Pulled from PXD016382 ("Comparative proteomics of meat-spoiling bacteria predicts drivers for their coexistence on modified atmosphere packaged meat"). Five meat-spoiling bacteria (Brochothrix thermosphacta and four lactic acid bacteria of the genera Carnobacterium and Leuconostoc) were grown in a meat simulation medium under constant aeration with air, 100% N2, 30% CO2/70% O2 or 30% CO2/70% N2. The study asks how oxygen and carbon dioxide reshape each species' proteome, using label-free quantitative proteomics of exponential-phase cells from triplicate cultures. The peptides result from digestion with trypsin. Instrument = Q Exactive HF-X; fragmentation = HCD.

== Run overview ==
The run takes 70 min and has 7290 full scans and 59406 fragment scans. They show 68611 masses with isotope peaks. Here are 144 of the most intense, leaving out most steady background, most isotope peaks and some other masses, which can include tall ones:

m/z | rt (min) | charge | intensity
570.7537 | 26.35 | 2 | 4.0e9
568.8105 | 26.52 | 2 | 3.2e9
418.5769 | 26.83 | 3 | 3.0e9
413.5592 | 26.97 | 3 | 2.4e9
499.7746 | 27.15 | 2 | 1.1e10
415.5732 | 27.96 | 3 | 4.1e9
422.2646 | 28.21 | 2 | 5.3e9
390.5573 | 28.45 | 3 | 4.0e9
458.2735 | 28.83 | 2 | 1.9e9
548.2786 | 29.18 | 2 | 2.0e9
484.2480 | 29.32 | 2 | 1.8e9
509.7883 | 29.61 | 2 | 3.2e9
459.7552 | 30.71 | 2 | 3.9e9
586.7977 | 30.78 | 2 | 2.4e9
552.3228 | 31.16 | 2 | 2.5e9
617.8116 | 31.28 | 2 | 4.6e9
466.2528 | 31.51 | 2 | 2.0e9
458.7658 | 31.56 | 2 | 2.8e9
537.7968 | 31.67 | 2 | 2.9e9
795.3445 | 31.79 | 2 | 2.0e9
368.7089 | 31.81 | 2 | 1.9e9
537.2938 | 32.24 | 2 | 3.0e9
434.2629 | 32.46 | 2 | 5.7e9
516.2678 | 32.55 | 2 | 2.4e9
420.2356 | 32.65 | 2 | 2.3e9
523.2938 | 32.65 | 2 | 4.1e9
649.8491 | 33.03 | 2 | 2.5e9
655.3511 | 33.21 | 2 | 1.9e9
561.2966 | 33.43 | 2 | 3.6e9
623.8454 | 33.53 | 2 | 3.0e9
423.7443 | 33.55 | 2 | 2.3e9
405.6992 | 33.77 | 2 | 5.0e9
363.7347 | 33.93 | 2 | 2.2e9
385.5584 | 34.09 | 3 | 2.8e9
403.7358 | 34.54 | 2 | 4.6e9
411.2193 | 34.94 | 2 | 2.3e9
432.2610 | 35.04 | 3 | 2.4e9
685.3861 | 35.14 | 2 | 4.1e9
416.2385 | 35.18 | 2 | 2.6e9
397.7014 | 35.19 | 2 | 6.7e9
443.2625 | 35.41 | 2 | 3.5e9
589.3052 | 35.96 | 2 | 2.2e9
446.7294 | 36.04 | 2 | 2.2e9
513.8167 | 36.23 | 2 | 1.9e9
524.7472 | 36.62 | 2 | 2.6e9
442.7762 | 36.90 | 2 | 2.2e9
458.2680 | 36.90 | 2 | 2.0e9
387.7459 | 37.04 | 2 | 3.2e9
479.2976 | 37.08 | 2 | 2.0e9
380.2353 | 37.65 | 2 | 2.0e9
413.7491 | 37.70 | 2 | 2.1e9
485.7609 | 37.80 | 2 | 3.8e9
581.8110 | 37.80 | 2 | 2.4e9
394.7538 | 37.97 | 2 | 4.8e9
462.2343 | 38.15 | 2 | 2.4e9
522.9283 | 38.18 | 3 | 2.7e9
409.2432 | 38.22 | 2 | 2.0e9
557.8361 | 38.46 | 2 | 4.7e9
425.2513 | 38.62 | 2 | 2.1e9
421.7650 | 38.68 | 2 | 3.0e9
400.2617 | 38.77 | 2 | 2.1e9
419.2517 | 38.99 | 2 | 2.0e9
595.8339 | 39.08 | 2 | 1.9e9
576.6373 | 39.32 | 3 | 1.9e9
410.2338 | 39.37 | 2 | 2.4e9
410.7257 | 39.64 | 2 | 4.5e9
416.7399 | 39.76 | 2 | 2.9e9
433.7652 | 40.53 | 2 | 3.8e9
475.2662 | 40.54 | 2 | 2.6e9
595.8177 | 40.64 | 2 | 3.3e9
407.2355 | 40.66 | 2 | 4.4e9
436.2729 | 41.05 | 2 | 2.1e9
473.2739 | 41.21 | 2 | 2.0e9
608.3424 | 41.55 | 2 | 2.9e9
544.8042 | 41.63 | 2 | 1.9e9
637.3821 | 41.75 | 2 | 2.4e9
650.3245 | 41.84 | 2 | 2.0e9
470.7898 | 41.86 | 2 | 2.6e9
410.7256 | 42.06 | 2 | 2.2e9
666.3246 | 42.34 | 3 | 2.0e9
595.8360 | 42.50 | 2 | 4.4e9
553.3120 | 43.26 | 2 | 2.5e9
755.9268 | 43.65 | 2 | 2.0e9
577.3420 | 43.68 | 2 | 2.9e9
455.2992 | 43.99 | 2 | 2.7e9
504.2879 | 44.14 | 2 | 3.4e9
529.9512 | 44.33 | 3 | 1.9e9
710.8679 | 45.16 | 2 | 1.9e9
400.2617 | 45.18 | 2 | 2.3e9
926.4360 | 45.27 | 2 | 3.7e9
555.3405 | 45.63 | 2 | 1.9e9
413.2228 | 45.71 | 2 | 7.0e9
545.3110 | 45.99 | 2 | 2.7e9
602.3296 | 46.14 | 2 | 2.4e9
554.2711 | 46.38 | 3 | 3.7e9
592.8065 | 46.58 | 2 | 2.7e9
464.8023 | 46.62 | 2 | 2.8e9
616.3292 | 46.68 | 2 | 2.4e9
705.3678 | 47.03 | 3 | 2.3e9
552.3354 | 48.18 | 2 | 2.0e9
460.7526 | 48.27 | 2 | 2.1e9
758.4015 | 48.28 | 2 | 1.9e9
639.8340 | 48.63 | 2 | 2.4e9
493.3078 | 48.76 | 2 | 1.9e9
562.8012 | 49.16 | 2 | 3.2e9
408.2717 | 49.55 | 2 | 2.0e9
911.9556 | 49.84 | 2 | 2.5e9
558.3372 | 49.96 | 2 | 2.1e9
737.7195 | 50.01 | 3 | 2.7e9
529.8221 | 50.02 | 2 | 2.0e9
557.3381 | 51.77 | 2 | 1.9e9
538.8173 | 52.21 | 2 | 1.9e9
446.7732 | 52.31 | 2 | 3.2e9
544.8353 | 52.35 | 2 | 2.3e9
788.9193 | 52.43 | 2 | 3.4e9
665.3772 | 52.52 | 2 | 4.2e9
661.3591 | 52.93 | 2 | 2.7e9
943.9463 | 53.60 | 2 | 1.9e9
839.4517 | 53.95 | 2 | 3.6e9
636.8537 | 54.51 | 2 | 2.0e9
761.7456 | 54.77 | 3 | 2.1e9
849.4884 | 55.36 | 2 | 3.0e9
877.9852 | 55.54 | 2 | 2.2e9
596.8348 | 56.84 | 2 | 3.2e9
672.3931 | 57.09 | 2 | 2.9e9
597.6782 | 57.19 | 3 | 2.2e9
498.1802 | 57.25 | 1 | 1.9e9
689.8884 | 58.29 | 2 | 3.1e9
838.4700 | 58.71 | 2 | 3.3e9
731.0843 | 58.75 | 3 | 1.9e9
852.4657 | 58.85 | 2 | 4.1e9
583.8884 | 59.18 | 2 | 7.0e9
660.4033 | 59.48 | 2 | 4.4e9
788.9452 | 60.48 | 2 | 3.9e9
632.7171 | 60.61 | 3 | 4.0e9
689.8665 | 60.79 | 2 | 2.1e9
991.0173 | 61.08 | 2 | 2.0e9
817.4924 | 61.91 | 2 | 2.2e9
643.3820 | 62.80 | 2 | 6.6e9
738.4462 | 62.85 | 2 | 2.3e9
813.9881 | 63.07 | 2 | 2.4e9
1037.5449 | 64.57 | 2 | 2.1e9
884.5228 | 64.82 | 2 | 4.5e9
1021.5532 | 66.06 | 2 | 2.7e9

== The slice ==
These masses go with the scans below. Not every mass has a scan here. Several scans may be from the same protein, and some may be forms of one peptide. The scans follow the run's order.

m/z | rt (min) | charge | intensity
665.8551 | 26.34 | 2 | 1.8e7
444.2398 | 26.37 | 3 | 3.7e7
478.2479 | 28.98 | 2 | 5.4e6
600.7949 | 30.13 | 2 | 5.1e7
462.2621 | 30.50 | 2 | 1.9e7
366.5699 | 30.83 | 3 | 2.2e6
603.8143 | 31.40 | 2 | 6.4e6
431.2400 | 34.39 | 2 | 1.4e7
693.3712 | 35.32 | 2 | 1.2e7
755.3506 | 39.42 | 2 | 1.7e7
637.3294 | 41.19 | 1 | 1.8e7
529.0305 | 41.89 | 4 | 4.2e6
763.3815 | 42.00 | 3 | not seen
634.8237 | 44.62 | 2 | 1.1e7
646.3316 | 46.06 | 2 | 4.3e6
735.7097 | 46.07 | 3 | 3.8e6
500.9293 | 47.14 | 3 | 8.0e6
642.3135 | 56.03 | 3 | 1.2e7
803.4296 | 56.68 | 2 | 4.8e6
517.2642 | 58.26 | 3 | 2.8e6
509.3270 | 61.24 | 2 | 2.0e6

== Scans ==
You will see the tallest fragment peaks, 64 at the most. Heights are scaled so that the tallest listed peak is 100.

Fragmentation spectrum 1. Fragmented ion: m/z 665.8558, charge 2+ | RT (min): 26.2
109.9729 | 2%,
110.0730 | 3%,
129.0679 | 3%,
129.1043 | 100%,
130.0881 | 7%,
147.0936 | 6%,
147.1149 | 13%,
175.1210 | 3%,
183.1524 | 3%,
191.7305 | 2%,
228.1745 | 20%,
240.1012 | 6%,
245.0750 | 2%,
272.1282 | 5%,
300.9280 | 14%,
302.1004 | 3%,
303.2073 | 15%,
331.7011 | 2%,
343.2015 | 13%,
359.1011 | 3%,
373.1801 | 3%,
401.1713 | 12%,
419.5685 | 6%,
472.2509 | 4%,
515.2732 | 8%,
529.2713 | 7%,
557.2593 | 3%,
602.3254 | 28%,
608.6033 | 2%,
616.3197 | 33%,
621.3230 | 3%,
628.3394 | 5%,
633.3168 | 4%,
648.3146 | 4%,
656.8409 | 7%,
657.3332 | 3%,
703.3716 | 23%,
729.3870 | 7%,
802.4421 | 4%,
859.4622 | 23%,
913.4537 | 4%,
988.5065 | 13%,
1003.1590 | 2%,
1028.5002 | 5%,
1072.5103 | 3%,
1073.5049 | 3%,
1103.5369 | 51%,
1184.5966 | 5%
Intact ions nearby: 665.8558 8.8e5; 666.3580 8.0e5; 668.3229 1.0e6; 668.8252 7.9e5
Rank 1: VKDEGVTPSDGVK (high, 99%)
Peak labels: 129.1043 (y1-H2O), 1103.5369 (y11), 616.3197 (y12(2+)), 602.3254 (y6), 859.4622 (y9), 703.3716 (y7), 228.1745 (b2), 303.2073 (y3), 988.5065 (y10), 343.2015 (b3), 147.1149 (y1), 401.1713 (internal DEGV), 529.2713 (b5), 729.3870 (b7), 130.0881 (y1-NH3), 628.3394 (b6), 1028.5002 (b10), 272.1282 (internal DGV), 1184.5966 (b12), 472.2509 (b4), 802.4421 (y8), 373.1801 (internal KDE), 302.1004 (internal DEG)

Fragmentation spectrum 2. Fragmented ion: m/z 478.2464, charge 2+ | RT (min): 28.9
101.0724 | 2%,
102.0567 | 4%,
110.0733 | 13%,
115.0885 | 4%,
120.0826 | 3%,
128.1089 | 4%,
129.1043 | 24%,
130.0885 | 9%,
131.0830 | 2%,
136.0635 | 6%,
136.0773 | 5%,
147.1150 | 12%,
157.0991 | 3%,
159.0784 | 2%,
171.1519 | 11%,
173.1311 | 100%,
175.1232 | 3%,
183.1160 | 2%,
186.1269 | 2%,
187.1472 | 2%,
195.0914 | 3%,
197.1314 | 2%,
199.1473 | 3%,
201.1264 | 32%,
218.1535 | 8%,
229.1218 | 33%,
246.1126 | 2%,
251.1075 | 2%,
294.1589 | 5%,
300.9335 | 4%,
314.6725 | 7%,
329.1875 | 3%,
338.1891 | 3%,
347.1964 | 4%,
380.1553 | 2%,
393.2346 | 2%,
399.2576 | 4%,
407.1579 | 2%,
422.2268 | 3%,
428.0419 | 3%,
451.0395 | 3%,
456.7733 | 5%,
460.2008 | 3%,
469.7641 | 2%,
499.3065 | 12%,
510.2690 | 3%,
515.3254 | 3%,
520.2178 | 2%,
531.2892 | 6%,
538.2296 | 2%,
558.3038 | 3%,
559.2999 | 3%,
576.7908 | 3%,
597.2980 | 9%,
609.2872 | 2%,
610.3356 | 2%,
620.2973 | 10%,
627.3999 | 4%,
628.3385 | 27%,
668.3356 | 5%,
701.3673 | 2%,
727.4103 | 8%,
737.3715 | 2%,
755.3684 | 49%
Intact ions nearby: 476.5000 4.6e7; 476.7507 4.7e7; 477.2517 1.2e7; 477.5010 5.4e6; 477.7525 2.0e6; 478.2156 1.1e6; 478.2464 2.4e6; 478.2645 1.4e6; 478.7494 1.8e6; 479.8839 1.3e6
Rank 1: SISASYEAK (high, 99%)
Peak labels: 173.1311 (a2), 755.3684 (y7), 201.1264 (b2), 129.1043 (y1-H2O), 147.1150 (y1), 597.2980 (y5), 130.0885 (y1-NH3), 218.1535 (y2), 668.3356 (y6), 136.0773 (imm Y), 347.1964 (y3), 102.0567 (imm E), 329.1875 (y3-H2O), 510.2690 (y4), 246.1126 (internal SAS), 159.0784 (internal SA), 251.1075 (internal SY), 131.0830 (internal SA-CO), 183.1160 (b2-H2O)

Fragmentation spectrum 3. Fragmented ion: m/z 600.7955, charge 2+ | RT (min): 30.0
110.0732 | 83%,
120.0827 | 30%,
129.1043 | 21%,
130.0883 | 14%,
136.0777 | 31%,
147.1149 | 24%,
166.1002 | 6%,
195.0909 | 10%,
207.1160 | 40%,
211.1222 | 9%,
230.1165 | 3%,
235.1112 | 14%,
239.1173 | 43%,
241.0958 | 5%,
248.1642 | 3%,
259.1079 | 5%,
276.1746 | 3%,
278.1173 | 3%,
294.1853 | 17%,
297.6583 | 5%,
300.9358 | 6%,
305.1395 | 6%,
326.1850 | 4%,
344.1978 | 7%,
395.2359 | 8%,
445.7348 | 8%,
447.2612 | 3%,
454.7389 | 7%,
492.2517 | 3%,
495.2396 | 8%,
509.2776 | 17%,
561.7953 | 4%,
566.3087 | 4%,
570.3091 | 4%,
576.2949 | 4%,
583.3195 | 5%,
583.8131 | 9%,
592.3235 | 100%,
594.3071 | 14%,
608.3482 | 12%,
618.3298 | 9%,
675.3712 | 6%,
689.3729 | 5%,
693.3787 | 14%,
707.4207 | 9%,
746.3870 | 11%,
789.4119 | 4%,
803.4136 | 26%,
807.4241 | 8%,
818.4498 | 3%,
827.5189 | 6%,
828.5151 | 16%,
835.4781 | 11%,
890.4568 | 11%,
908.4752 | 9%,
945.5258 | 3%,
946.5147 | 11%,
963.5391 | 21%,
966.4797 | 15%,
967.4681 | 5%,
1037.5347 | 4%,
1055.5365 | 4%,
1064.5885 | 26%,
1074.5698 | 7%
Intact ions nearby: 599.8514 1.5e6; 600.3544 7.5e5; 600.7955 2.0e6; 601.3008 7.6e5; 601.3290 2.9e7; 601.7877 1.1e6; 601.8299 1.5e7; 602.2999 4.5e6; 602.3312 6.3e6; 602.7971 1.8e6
Rank 1: SFYGGAGNAQTK (high, 99%)
Peak labels: 207.1160 (a2), 136.0777 (imm Y), 120.0827 (imm F), 803.4136 (y9), 147.1149 (y1), 129.1043 (y1-H2O), 966.4797 (y10), 130.0883 (y1-NH3), 235.1112 (b2), 746.3870 (y8), 618.3298 (y6), 689.3729 (y7), 248.1642 (y2), 278.1173 (internal YGG), 447.2612 (y4)
Another precursor seems to contribute: HTQQVVNTFK [z=2] - 239.1173 (b2), 294.1853 (y2), 395.2359 (y3), 495.2396 (b4), 509.2776 (y4), 594.3071 (b5), 608.3482 (y5), 693.3787 (b6), 707.4207 (y6), 807.4241 (b7), 835.4781 (y7), 908.4752 (b8), 963.5391 (y8), 1055.5365 (b9), 1064.5885 (y9)

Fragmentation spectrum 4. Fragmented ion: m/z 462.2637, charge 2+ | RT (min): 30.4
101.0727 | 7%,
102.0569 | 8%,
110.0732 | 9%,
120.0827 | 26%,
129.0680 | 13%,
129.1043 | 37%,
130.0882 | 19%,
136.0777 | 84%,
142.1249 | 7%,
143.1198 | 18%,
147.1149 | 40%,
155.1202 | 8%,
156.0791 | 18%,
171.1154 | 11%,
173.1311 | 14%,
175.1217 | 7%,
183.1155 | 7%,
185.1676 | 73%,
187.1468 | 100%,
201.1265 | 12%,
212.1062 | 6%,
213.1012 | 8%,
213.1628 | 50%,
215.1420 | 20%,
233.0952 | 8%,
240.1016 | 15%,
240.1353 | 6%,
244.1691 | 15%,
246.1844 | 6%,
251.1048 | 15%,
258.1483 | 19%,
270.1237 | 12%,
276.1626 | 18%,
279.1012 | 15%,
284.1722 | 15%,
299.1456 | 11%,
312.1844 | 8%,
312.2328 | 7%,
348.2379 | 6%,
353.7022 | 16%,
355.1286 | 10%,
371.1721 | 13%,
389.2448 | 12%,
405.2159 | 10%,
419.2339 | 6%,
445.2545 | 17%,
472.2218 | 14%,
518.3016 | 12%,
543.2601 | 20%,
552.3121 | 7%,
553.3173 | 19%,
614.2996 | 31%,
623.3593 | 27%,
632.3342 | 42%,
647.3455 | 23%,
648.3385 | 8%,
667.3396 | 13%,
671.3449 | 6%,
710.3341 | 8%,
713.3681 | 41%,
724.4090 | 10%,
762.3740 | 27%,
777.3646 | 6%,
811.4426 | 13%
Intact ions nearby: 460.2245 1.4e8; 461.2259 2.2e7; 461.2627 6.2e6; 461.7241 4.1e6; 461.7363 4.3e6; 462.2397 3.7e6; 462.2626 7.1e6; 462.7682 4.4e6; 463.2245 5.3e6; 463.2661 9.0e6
Rank 1: KEFLNSGK isolated at M+1 (fairly high, 95%)
Peak labels: 632.3342 (b5), 147.1149 (y1), 129.1043 (y1-H2O), 120.0827 (imm F), 647.3455 (y6-H2O), 258.1483 (b2), 130.0882 (y1-NH3), 518.3016 (b4), 405.2159 (b3), 648.3385 (y6-NH3), 102.0569 (imm E), 240.1353 (b2-H2O), 777.3646 (y7-NH3)

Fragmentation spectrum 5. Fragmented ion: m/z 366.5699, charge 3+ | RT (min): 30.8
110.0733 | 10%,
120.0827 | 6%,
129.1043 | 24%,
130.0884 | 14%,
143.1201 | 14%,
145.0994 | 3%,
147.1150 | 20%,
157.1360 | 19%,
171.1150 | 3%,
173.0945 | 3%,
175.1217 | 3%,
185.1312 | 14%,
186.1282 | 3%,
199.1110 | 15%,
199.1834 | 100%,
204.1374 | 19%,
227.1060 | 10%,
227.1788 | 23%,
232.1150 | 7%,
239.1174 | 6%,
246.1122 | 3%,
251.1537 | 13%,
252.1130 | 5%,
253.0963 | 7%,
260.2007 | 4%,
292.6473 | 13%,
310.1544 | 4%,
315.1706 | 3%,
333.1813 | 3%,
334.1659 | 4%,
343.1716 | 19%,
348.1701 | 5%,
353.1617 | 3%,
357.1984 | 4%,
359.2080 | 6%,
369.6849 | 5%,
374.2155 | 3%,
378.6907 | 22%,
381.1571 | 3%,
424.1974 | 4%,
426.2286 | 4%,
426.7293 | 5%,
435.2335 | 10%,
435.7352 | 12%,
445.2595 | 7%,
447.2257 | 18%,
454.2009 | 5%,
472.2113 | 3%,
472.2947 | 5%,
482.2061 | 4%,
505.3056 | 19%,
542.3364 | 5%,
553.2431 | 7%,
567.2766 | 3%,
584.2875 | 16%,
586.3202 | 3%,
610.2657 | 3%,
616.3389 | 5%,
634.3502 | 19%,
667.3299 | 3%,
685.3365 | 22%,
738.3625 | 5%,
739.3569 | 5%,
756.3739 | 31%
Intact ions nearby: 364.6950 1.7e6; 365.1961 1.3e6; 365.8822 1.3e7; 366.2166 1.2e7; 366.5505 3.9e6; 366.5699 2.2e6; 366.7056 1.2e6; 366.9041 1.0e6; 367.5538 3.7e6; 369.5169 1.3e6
Rank 1: not identified

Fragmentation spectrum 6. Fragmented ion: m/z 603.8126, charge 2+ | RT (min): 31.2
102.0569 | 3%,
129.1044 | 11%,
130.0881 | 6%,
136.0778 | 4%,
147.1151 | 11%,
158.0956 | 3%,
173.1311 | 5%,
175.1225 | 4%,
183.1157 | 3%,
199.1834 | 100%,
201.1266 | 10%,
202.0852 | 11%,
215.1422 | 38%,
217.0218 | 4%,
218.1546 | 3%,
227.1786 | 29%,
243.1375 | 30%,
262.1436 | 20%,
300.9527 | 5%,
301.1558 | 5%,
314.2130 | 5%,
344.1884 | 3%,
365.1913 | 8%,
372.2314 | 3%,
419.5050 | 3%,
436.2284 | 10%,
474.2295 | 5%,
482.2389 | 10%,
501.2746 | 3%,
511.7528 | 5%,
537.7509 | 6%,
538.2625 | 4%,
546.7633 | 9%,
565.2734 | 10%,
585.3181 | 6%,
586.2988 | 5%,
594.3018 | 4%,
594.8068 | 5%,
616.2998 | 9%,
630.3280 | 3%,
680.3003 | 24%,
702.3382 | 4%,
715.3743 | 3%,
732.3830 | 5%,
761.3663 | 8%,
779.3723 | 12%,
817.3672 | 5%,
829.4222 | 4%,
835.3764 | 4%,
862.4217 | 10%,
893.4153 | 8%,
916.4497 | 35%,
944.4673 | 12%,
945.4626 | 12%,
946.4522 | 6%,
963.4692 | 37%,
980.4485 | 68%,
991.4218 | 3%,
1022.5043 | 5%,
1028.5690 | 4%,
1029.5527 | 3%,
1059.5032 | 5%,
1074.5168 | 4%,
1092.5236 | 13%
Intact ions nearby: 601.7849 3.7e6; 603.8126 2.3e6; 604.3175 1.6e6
Rank 1: IISNVDEAM(ox)AK (high, 99%)
Peak labels: 199.1834 (a2), 980.4485 (y9), 916.4497 (y9-CH4SO), 227.1786 (b2), 680.3003 (y6), 779.3723 (y7), 147.1151 (y1), 129.1044 (y1-H2O), 202.0852 (internal SN), 201.1266 (y2-NH3), 565.2734 (y5), 436.2284 (y4), 616.2998 (y6-CH4SO), 365.1913 (y3), 761.3663 (y7-H2O), 893.4153 (y8), 130.0881 (y1-NH3), 594.8068 (prec-H2O(2+)), 301.1558 (internal SNV), 314.2130 (b3), 829.4222 (y8-CH4SO), 538.2625 (y10-H2O(2+)), 372.2314 (y4-CH4SO), 501.2746 (y5-CH4SO), 715.3743 (y7-CH4SO), 218.1546 (y2), 102.0569 (imm E)

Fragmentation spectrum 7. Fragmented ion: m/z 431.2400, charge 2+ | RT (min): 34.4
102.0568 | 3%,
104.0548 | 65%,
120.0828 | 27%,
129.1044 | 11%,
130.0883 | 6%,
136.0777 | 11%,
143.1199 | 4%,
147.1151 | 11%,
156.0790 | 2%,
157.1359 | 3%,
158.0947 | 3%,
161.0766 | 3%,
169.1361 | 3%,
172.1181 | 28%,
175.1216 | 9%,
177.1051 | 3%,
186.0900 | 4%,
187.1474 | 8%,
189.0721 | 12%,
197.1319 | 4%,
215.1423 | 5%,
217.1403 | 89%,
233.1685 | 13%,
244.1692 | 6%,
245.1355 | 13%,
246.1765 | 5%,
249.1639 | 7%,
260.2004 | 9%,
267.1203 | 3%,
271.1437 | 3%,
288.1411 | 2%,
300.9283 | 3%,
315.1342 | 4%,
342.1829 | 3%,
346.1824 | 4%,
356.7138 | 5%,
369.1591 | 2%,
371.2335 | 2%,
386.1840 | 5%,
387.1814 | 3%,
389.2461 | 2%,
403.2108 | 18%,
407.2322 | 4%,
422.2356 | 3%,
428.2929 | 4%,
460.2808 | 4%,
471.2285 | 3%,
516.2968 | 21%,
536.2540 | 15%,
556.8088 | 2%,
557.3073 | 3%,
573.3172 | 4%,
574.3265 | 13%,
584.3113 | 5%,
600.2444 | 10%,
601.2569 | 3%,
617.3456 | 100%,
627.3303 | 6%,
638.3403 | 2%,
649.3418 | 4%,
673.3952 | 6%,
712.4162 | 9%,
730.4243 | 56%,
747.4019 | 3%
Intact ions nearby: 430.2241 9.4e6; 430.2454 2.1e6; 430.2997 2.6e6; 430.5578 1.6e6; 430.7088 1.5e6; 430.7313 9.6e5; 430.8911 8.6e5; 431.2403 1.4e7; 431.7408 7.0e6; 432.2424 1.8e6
Rank 1: MLTINNR (high, 99%)
Peak labels: 617.3456 (y5), 217.1403 (a2), 104.0548 (imm M), 730.4243 (y6), 516.2968 (y4), 403.2108 (y3), 245.1355 (b2), 175.1216 (y1), 712.4162 (y6-H2O), 187.1474 (internal LT-CO), 386.1840 (y3-NH3), 215.1423 (internal LT), 356.7138 (y6-H2O(2+)), 346.1824 (b3), 573.3172 (b5), 197.1319 (internal LT-H2O), 422.2356 (prec-H2O(2+)), 158.0947 (y1-NH3), 342.1829 (internal INN)
Another precursor seems to contribute: MGVNAELK [z=2] - 147.1151 (y1), 189.0721 (b2), 260.2004 (y2), 288.1411 (b3), 389.2461 (y3), 460.2808 (y4), 574.3265 (y5), 673.3952 (y6)

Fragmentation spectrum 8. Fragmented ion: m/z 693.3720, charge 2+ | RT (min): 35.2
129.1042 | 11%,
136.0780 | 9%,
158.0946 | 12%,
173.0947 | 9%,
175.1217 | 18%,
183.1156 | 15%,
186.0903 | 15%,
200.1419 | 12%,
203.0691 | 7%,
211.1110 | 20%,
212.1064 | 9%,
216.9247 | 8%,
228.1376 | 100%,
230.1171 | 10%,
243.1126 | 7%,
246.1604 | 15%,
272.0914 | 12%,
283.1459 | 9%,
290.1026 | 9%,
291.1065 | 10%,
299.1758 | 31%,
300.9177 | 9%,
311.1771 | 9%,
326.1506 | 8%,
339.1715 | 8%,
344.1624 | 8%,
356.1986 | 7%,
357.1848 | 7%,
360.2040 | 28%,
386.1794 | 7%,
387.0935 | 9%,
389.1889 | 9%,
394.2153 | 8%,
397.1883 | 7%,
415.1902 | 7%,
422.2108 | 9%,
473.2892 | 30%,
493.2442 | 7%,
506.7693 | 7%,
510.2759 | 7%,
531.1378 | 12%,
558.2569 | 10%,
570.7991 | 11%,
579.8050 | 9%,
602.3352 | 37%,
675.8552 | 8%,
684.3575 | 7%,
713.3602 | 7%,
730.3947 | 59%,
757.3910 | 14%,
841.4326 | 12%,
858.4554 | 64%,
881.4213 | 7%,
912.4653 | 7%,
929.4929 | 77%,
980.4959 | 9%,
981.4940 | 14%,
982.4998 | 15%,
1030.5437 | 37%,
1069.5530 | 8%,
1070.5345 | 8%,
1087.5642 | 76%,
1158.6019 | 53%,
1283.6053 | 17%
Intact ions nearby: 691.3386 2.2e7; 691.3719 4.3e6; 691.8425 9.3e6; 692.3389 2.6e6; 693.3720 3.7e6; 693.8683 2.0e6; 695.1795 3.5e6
Rank 1: LNAGTAQQELNAR (high, 99%)
Peak labels: 228.1376 (b2), 929.4929 (y8), 1087.5642 (y10), 858.4554 (y7), 730.3947 (y6), 1158.6019 (y11), 602.3352 (y5), 1030.5437 (y9), 299.1758 (b3), 473.2892 (y4), 360.2040 (y3), 211.1110 (b2-NH3), 175.1217 (y1), 186.0903 (internal NA), 246.1604 (y2), 841.4326 (y7-NH3), 158.0946 (y1-NH3), 200.1419 (a2), 570.7991 (y11-H2O(2+)), 230.1171 (internal AGT), 212.1064 (internal AGT-H2O), 173.0947 (internal TA), 579.8050 (y11(2+)), 344.1624 (internal NAGT), 1070.5345 (y10-NH3), 1069.5530 (y10-H2O), 339.1715 (b4-NH3), 506.7693 (y9-H2O(2+)), 357.1848 (y6-NH3(2+)), 912.4653 (y8-NH3), 356.1986 (b4), 510.2759 (b6-H2O), 243.1126 (internal NAG)

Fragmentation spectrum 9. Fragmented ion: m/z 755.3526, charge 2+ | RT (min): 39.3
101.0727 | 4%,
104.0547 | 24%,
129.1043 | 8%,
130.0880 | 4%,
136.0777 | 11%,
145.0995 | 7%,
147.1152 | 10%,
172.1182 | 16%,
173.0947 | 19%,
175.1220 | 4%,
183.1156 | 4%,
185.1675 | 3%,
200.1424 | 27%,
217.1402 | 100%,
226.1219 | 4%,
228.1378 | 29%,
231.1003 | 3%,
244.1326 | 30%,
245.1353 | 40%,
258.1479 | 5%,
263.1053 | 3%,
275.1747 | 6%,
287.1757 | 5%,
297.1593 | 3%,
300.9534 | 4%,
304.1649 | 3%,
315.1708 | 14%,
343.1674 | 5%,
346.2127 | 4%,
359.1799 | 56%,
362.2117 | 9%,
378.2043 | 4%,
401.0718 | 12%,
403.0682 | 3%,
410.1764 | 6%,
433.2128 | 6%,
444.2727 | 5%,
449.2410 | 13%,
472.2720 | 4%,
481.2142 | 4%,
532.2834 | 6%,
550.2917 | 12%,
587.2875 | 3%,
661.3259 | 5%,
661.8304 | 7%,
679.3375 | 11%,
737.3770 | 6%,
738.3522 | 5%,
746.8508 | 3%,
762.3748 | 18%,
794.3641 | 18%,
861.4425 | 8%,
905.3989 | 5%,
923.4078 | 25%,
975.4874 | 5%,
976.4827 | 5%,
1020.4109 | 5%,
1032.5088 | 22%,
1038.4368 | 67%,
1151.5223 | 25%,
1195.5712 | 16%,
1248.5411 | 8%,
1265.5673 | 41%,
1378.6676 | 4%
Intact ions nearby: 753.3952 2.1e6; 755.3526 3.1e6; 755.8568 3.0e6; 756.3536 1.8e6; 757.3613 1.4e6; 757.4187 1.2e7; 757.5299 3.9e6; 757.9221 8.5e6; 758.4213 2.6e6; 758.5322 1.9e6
Rank 1: MLNLDEDETSSQK (high, 99%)
Peak labels: 217.1402 (a2), 1038.4368 (y9), 359.1799 (b3), 1265.5673 (y11), 245.1353 (b2), 228.1378 (internal LN), 200.1424 (internal LN-CO), 1151.5223 (y10), 923.4078 (y8), 104.0547 (imm M), 794.3641 (y7), 449.2410 (y4), 550.2917 (y5), 679.3375 (y6), 147.1152 (y1), 362.2117 (y3), 1248.5411 (y11-NH3), 129.1043 (y1-H2O), 275.1747 (y2), 532.2834 (y5-H2O), 661.3259 (y6-H2O), 343.1674 (internal NLD), 905.3989 (y8-H2O), 258.1479 (y2-NH3), 101.0727 (imm Q), 130.0880 (y1-NH3), 231.1003 (internal ET)
Another precursor seems to contribute: TAAAYGNVTEVEER [z=2] - 173.0947 (b2), 175.1220 (y1), 244.1326 (b3), 304.1649 (y2), 315.1708 (b4), 433.2128 (y3), 762.3748 (y6), 861.4425 (y7), 975.4874 (y8), 1032.5088 (y9), 1195.5712 (y10)

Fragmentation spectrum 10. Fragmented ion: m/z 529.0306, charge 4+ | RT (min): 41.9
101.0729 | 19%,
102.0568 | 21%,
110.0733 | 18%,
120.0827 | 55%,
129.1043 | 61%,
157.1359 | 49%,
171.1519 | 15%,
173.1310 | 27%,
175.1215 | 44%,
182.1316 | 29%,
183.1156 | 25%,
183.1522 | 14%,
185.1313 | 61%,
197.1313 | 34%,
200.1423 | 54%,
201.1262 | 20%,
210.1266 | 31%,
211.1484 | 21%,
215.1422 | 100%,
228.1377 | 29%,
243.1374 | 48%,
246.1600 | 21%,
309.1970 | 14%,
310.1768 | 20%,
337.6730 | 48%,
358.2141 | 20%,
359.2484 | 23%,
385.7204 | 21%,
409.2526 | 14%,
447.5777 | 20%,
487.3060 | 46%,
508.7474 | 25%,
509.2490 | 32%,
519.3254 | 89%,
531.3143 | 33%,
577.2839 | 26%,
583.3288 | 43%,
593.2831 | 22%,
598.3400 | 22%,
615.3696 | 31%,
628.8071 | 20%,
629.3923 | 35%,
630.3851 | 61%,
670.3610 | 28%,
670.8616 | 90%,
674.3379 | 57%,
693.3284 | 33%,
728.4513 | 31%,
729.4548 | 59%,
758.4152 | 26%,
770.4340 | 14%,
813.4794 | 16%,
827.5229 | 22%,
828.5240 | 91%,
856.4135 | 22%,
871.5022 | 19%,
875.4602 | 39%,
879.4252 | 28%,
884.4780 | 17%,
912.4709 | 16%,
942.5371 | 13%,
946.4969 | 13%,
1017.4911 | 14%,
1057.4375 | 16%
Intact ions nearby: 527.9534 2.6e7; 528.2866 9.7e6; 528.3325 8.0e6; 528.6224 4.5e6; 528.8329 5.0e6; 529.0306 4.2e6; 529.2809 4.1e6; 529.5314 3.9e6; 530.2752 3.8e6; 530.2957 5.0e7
Rank 1: SIKPSGDHFTDAEIQQIAR (fairly high, 90%)
Peak labels: 120.0827 (imm F), 487.3060 (y4), 175.1215 (y1), 693.3284 (b13(2+)), 728.4513 (y6), 615.3696 (y5), 173.1310 (a2), 183.1156 (b2-H2O), 359.2484 (y3), 593.2831 (b11(2+)), 598.3400 (y5-NH3), 246.1600 (y2), 102.0568 (imm E), 628.8071 (b12(2+)), 201.1262 (b2), 101.0729 (imm Q), 110.0733 (imm H), 409.2526 (b4-NH3)

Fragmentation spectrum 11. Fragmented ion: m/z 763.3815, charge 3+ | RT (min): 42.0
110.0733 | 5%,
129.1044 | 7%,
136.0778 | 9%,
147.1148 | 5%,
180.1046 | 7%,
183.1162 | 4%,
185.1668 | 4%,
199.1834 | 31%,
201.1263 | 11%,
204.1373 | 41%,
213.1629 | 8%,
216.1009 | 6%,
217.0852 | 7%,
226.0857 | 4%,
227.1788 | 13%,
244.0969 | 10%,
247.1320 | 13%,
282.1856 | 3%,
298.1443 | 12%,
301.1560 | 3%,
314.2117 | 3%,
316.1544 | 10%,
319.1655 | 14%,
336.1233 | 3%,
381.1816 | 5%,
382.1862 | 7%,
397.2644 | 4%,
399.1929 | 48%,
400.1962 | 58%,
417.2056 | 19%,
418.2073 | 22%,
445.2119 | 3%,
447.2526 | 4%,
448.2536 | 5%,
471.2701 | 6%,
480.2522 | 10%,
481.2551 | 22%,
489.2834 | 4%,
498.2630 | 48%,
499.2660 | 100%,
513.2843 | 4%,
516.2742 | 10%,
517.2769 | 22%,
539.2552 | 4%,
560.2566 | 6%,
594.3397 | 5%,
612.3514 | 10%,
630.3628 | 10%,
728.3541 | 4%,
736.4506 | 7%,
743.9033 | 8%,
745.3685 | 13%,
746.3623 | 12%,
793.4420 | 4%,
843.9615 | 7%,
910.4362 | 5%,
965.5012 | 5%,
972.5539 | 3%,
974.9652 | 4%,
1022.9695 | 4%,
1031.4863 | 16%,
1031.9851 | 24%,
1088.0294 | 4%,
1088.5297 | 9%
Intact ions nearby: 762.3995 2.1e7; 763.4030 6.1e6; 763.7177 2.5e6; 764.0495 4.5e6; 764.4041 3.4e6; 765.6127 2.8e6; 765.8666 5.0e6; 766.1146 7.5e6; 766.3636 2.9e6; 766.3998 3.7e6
Rank 1: ILNEEC(cam)QHLDEGNPIEHIK (low, 60%)
Peak labels: 199.1834 (a2), 1031.9851 (y17(2+) iso1), 1031.4863 (y17(2+)), 227.1788 (b2), 560.2566 (b9-H2O(2+)), 147.1148 (y1), 110.0733 (imm H), 1022.9695 (y17-NH3(2+)), 1088.0294 (y18(2+))

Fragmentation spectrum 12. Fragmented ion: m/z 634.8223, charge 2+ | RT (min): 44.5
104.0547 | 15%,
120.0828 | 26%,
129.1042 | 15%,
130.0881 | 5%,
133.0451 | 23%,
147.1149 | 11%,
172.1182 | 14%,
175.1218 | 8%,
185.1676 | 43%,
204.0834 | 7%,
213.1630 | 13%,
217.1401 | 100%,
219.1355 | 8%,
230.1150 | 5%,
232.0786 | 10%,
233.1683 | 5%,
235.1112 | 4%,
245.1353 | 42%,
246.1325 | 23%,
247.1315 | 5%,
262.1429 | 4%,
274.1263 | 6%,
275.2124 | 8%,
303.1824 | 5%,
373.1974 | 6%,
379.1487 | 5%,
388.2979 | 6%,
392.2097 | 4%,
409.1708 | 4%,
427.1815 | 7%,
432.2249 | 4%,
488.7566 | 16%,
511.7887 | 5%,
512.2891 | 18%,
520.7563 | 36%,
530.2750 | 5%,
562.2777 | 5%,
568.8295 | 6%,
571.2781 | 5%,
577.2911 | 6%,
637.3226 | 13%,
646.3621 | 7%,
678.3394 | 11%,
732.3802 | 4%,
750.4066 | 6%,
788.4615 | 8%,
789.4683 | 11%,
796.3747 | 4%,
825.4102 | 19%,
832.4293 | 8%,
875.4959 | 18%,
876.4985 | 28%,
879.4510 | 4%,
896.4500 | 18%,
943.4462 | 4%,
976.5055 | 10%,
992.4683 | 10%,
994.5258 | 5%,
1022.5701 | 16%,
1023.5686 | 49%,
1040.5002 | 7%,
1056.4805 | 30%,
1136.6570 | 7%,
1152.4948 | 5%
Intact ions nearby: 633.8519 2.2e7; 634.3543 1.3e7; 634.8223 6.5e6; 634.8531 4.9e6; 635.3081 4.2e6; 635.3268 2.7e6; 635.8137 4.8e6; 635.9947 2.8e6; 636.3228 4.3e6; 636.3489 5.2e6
Rank 1: VIC(cam)AFTSDIDK (high, 99%)
Peak labels: 185.1676 (a2), 1056.4805 (y9), 120.0828 (imm F), 133.0451 (imm C(cam)), 825.4102 (y7), 896.4500 (y8), 129.1042 (y1-H2O), 213.1630 (b2), 678.3394 (y6), 147.1149 (y1), 373.1974 (b3), 577.2911 (y5), 379.1487 (internal C(cam)AF), 130.0881 (y1-NH3), 262.1429 (y2)
Another precursor seems to contribute: HGMTPIIC(cam)C(cam)GETLEQR [z=3] - 175.1218 (y1), 303.1824 (y2), 427.1815 (b4), 432.2249 (y3), 637.3226 (b6), 646.3621 (y5), 750.4066 (b7), 832.4293 (y7), 1152.4948 (y9)

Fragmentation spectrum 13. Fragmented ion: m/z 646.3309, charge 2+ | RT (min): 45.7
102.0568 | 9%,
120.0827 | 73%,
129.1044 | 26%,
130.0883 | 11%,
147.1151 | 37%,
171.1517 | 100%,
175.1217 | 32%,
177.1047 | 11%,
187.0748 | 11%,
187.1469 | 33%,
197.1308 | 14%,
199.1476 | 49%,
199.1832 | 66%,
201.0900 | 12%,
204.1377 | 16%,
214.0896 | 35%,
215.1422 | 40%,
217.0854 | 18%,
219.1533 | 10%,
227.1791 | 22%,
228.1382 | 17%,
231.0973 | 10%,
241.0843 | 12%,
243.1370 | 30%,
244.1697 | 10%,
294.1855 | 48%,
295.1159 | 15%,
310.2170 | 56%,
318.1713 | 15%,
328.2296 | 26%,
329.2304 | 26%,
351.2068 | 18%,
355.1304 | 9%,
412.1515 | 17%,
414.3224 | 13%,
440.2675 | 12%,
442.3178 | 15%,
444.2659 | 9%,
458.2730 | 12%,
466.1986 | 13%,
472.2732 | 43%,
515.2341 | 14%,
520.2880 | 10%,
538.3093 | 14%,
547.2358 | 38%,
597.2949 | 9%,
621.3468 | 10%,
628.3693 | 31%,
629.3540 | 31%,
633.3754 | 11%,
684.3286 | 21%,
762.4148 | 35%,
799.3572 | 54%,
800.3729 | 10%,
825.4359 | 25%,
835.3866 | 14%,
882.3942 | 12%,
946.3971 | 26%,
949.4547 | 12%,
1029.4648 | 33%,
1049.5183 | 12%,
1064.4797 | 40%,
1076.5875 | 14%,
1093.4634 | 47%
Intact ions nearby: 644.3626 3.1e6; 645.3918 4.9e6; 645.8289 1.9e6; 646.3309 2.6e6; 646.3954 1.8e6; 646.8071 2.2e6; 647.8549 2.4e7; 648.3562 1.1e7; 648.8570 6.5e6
Rank 1: EENGVEIEMIK isolated at M+1 (medium, 65%)
Peak labels: 147.1151 (y1), 762.4148 (y6), 412.1515 (b4-H2O), 882.3942 (b8-H2O), 241.0843 (b2-H2O), 633.3754 (y5), 130.0883 (y1-NH3), 520.2880 (y4), 231.0973 (a2), 355.1304 (b3-H2O), 102.0568 (a1)

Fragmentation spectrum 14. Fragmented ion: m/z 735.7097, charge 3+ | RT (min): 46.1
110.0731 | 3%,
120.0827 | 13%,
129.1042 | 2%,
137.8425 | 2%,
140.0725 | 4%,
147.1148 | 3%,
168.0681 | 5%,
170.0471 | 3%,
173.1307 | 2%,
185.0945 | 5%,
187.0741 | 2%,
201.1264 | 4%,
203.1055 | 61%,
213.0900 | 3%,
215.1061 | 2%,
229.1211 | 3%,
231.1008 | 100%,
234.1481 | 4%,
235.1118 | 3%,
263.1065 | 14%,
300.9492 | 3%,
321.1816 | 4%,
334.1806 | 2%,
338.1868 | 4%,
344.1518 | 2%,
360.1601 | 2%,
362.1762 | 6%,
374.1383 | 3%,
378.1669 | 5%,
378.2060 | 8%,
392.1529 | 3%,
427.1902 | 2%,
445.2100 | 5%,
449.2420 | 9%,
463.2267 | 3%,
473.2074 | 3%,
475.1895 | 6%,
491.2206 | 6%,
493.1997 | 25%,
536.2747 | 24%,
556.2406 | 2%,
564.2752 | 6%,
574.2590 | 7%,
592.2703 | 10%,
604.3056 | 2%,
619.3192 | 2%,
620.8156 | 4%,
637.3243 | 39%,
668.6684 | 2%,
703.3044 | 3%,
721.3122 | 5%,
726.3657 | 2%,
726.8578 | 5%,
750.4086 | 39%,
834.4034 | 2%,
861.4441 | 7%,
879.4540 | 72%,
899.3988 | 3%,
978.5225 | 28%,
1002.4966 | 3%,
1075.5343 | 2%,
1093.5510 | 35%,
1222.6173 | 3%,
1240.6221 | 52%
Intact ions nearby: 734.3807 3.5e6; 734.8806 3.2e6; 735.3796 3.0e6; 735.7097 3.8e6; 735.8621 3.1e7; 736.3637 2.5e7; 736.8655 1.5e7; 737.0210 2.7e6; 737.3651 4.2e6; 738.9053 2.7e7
Rank 1: QTKQRLESEFEESITHDK (very low, 30%)
Peak labels: 120.0827 (imm F), 213.0900 (b2-NH3), 110.0731 (imm H), 147.1148 (y1)

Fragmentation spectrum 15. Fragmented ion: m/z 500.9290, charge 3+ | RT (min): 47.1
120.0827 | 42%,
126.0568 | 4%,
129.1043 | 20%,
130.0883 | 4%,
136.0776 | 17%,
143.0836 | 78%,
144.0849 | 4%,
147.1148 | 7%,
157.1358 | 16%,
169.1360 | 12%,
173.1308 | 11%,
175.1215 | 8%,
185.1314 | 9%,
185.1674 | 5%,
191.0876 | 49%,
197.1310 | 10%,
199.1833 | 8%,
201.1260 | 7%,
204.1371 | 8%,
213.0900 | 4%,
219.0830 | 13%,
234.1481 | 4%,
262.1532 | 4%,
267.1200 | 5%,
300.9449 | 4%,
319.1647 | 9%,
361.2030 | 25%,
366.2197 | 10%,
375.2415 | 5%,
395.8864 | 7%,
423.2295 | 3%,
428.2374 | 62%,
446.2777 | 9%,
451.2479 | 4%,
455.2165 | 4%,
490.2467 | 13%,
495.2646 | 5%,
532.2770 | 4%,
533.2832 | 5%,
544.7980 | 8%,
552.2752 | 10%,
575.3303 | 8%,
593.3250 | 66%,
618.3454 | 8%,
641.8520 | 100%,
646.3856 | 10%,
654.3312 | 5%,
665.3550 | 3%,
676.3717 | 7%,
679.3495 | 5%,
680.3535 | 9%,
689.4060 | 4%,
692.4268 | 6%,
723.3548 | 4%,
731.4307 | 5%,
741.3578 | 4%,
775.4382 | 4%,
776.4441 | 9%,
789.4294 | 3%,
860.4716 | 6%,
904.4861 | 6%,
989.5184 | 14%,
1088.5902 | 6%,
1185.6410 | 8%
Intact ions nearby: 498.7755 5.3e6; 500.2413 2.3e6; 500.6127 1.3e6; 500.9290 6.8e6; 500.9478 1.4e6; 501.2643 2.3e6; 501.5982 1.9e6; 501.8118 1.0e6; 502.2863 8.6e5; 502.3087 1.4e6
Rank 1: SMPPVEELKEWR (high, 99%)
Peak labels: 641.8520 (y10(2+)), 593.3250 (y9(2+)), 428.2374 (y10(3+)), 191.0876 (a2), 361.2030 (y2), 989.5184 (y7), 490.2467 (y3), 219.0830 (b2), 169.1360 (internal PV-CO), 366.2197 (y5(2+)), 552.2752 (internal PPVEE), 197.1310 (internal PV), 1185.6410 (y9), 618.3454 (y4), 544.7980 (y8(2+)), 175.1215 (y1), 395.8864 (y9(3+)), 860.4716 (y6), 1088.5902 (y8), 731.4307 (y5), 495.2646 (y7(2+)), 455.2165 (internal PVEE), 423.2295 (internal PPVE), 665.3550 (internal PPVEEL)

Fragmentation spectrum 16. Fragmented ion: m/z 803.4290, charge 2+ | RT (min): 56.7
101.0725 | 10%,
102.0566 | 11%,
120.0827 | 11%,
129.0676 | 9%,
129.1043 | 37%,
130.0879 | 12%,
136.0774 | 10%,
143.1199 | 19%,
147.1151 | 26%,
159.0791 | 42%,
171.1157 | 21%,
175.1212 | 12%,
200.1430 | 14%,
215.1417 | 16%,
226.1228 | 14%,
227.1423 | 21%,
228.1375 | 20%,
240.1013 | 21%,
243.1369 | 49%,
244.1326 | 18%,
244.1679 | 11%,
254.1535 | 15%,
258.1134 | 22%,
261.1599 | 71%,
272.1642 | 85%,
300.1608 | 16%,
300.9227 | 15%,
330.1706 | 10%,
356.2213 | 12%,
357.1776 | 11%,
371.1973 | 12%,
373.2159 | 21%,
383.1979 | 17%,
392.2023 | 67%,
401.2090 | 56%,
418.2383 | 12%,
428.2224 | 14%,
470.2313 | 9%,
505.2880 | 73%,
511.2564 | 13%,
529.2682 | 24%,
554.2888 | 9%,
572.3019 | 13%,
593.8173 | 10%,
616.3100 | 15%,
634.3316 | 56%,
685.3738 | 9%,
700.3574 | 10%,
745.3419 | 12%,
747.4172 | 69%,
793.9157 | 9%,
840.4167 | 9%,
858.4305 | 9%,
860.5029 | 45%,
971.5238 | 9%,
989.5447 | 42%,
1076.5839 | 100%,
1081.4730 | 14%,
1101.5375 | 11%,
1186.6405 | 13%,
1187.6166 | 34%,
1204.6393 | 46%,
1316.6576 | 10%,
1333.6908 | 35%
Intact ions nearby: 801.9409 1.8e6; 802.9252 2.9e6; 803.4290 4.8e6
Rank 1: TGLEQSEILELMNK isolated at M+1 (high, 99%)
Peak labels: 1076.5839 (y9), 272.1642 (b3), 505.2880 (y4), 261.1599 (y2), 747.4172 (y6), 392.2023 (y3), 401.2090 (b4), 634.3316 (y5), 243.1369 (internal LE), 1204.6393 (y10), 860.5029 (y7), 159.0791 (b2), 989.5447 (y8), 129.1043 (y1-H2O), 1333.6908 (y11), 1187.6166 (y10-NH3), 147.1151 (y1), 529.2682 (b5), 258.1134 (internal EQ), 171.1157 (internal GL), 240.1013 (internal EQ-H2O), 373.2159 (a4), 143.1199 (internal GL-CO), 244.1326 (y2-NH3), 383.1979 (b4-H2O), 300.1608 (internal GLE), 215.1417 (internal LE-CO), 254.1535 (b3-H2O), 616.3100 (b6), 428.2224 (internal GLEQ), 511.2564 (b5-H2O), 1186.6405 (y10-H2O), 745.3419 (b7), 356.2213 (internal EIL), 130.0879 (y1-NH3), 371.1973 (internal LEQ), 102.0566 (imm E), 244.1679 (a3), 101.0725 (imm Q), 1316.6576 (y11-NH3), 593.8173 (y10-H2O(2+)), 330.1706 (internal SEI), 858.4305 (b8), 793.9157 (prec-H2O(2+)), 840.4167 (b8-H2O), 971.5238 (b9)

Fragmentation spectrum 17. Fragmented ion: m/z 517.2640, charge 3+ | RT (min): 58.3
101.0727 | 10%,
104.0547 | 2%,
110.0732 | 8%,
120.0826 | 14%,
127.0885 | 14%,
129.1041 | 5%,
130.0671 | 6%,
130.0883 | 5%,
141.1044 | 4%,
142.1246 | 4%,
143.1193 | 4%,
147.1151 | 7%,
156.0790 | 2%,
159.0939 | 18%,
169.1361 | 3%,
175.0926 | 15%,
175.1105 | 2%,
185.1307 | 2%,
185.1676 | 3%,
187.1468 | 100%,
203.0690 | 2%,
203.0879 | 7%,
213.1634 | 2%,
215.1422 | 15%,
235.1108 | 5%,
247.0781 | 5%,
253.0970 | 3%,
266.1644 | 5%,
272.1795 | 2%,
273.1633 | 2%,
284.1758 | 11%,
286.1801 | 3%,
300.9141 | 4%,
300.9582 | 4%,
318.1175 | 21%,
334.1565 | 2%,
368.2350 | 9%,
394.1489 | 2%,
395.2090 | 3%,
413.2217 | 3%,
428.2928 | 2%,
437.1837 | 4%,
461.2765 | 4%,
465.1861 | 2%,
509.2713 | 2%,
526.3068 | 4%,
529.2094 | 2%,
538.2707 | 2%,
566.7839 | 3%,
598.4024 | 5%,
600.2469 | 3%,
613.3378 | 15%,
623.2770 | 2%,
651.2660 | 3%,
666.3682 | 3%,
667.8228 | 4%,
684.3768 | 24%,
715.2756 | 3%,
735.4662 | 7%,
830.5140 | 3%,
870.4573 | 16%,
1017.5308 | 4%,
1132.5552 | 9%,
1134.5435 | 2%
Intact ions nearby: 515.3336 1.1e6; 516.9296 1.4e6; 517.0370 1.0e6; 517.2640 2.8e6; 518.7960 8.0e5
Rank 1: TIAMDFWASLEHK isolated at M+1 (high, 99%)
Peak labels: 187.1468 (a2), 684.3768 (y6), 318.1175 (internal AMD), 159.0939 (imm W), 870.4573 (y7), 613.3378 (y5), 175.0926 (internal AM-CO), 215.1422 (b2), 120.0826 (imm F), 284.1758 (y2), 1132.5552 (y9), 110.0732 (imm H), 203.0879 (internal AM), 147.1151 (y1), 129.1041 (y1-H2O), 247.0781 (internal MD), 266.1644 (y2-H2O), 130.0883 (y1-NH3), 1017.5308 (y8), 526.3068 (y4), 667.8228 (y11(2+)), 413.2217 (y3), 666.3682 (y6-H2O), 395.2090 (y3-H2O), 566.7839 (y9(2+)), 286.1801 (b3), 465.1861 (internal AMDF), 185.1307 (internal IA), 104.0547 (imm M), 394.1489 (internal MDF), 509.2713 (y8(2+))

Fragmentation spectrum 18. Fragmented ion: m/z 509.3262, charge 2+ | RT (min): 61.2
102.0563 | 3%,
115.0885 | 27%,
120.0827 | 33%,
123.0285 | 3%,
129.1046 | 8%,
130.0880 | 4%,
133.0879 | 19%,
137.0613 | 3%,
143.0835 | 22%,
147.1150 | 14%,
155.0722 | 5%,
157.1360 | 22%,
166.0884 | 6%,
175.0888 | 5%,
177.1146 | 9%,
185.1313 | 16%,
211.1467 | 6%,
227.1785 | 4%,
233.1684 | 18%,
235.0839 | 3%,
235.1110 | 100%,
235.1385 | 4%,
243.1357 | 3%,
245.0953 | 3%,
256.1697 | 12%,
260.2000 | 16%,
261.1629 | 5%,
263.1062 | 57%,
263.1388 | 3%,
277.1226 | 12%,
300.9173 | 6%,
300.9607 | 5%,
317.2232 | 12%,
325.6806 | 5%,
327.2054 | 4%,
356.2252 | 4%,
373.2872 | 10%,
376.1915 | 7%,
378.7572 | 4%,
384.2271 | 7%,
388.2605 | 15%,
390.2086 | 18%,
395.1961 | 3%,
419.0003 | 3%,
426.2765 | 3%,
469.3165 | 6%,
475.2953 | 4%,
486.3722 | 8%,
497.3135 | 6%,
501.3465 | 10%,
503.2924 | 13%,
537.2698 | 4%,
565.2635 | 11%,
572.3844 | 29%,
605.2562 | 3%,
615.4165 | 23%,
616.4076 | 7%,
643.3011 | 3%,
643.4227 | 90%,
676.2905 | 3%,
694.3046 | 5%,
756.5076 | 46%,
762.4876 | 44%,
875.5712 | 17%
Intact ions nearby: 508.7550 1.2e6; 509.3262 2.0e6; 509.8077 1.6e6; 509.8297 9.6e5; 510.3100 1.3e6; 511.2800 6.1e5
Rank 1: AALFEIILK (high, 99%)
Peak labels: 762.4876 (y6), 120.0827 (imm F), 115.0885 (a2), 615.4165 (y5), 143.0835 (b2), 390.2086 (internal LFE), 875.5712 (y7), 260.2000 (y2), 147.1150 (y1), 503.2924 (internal LFEI), 256.1697 (b3), 373.2872 (y3), 129.1046 (y1-H2O), 486.3722 (y4), 356.2252 (internal EII), 130.0880 (y1-NH3), 102.0563 (imm E)
Another precursor seems to contribute: DFIAALAGLK [z=2] - 263.1062 (b2), 317.2232 (y3), 376.1915 (b3), 388.2605 (y4), 501.3465 (y5), 572.3844 (y6), 643.4227 (y7), 756.5076 (y8)

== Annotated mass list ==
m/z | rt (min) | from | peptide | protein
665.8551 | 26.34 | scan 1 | VKDEGVTPSDGVK | Anti-sigma B factor RsbW (A0A1D2JZT6)
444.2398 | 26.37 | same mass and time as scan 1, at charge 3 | VKDEGVTPSDGVK | Anti-sigma B factor RsbW (A0A1D2JZT6)
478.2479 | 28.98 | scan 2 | SISASYEAK | ATP-dependent Clp protease proteolytic subunit (A0A1D2L6Y7)
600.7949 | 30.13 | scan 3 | SFYGGAGNAQTK | eutL
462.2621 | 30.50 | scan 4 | KEFLNSGK isolated at M+1 | ATP-dependent Clp protease proteolytic subunit (A0A1D2L6Y7)
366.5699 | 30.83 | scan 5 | unknown | -
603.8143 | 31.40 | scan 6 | IISNVDEAM(ox)AK | eutL
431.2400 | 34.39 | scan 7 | MLTINNR | relQ
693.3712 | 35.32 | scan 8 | LNAGTAQQELNAR | Uncharacterized protein (A0A1D2LFL9)
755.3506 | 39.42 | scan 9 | MLNLDEDETSSQK | Uncharacterized protein (A0A1D2LFL9)
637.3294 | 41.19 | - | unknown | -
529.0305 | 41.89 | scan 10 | SIKPSGDHFTDAEIQQIAR | Uncharacterized protein (A0A1D2LFL9)
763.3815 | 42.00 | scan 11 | ILNEEC(cam)QHLDEGNPIEHIK (uncertain) | relQ, if the peptide is right
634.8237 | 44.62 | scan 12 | VIC(cam)AFTSDIDK | relQ
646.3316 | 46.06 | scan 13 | EENGVEIEMIK isolated at M+1 (uncertain) | Anti-sigma B factor RsbW (A0A1D2JZT6), if the peptide is right
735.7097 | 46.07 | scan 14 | QTKQRLESEFEESITHDK (only a guess) | -
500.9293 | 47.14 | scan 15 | SMPPVEELKEWR | relQ
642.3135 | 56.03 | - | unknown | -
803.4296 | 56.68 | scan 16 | TGLEQSEILELMNK isolated at M+1 | ATP-dependent Clp protease proteolytic subunit (A0A1D2L6Y7)
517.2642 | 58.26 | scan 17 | TIAMDFWASLEHK isolated at M+1 | relQ
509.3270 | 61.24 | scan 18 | AALFEIILK | Putative transcriptional regulator, TetR family (A0A1D2JTL8)

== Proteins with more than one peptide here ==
- Scans 2, 4 and 16: 3 peptides of ATP-dependent Clp protease proteolytic subunit (CNY62_02470, A0A1D2L6Y7). These scans cover residues 129-151 and 228-235 of its 253 residues.
- Scans 3 and 6: 2 peptides of Ethanolamine carboxysome structural protein, BMC family (eutL, A0A1D2L255). These scans cover residues 15-25 and 67-78 of its 217 residues.
- Scans 7, 12, 15 and 17: 4 peptides of (P)ppGpp synthetase (relQ, A0A2X0Q2E7). These scans cover residues 3-14, 88-98, 154-166 and 197-203 of its 207 residues. Scan 11 may belong here too.
- Scans 8, 9 and 10: 3 peptides of Uncharacterized protein (CNY62_10190, A0A1D2LFL9). These scans cover residues 8-20, 299-317 and 332-344 of its 356 residues.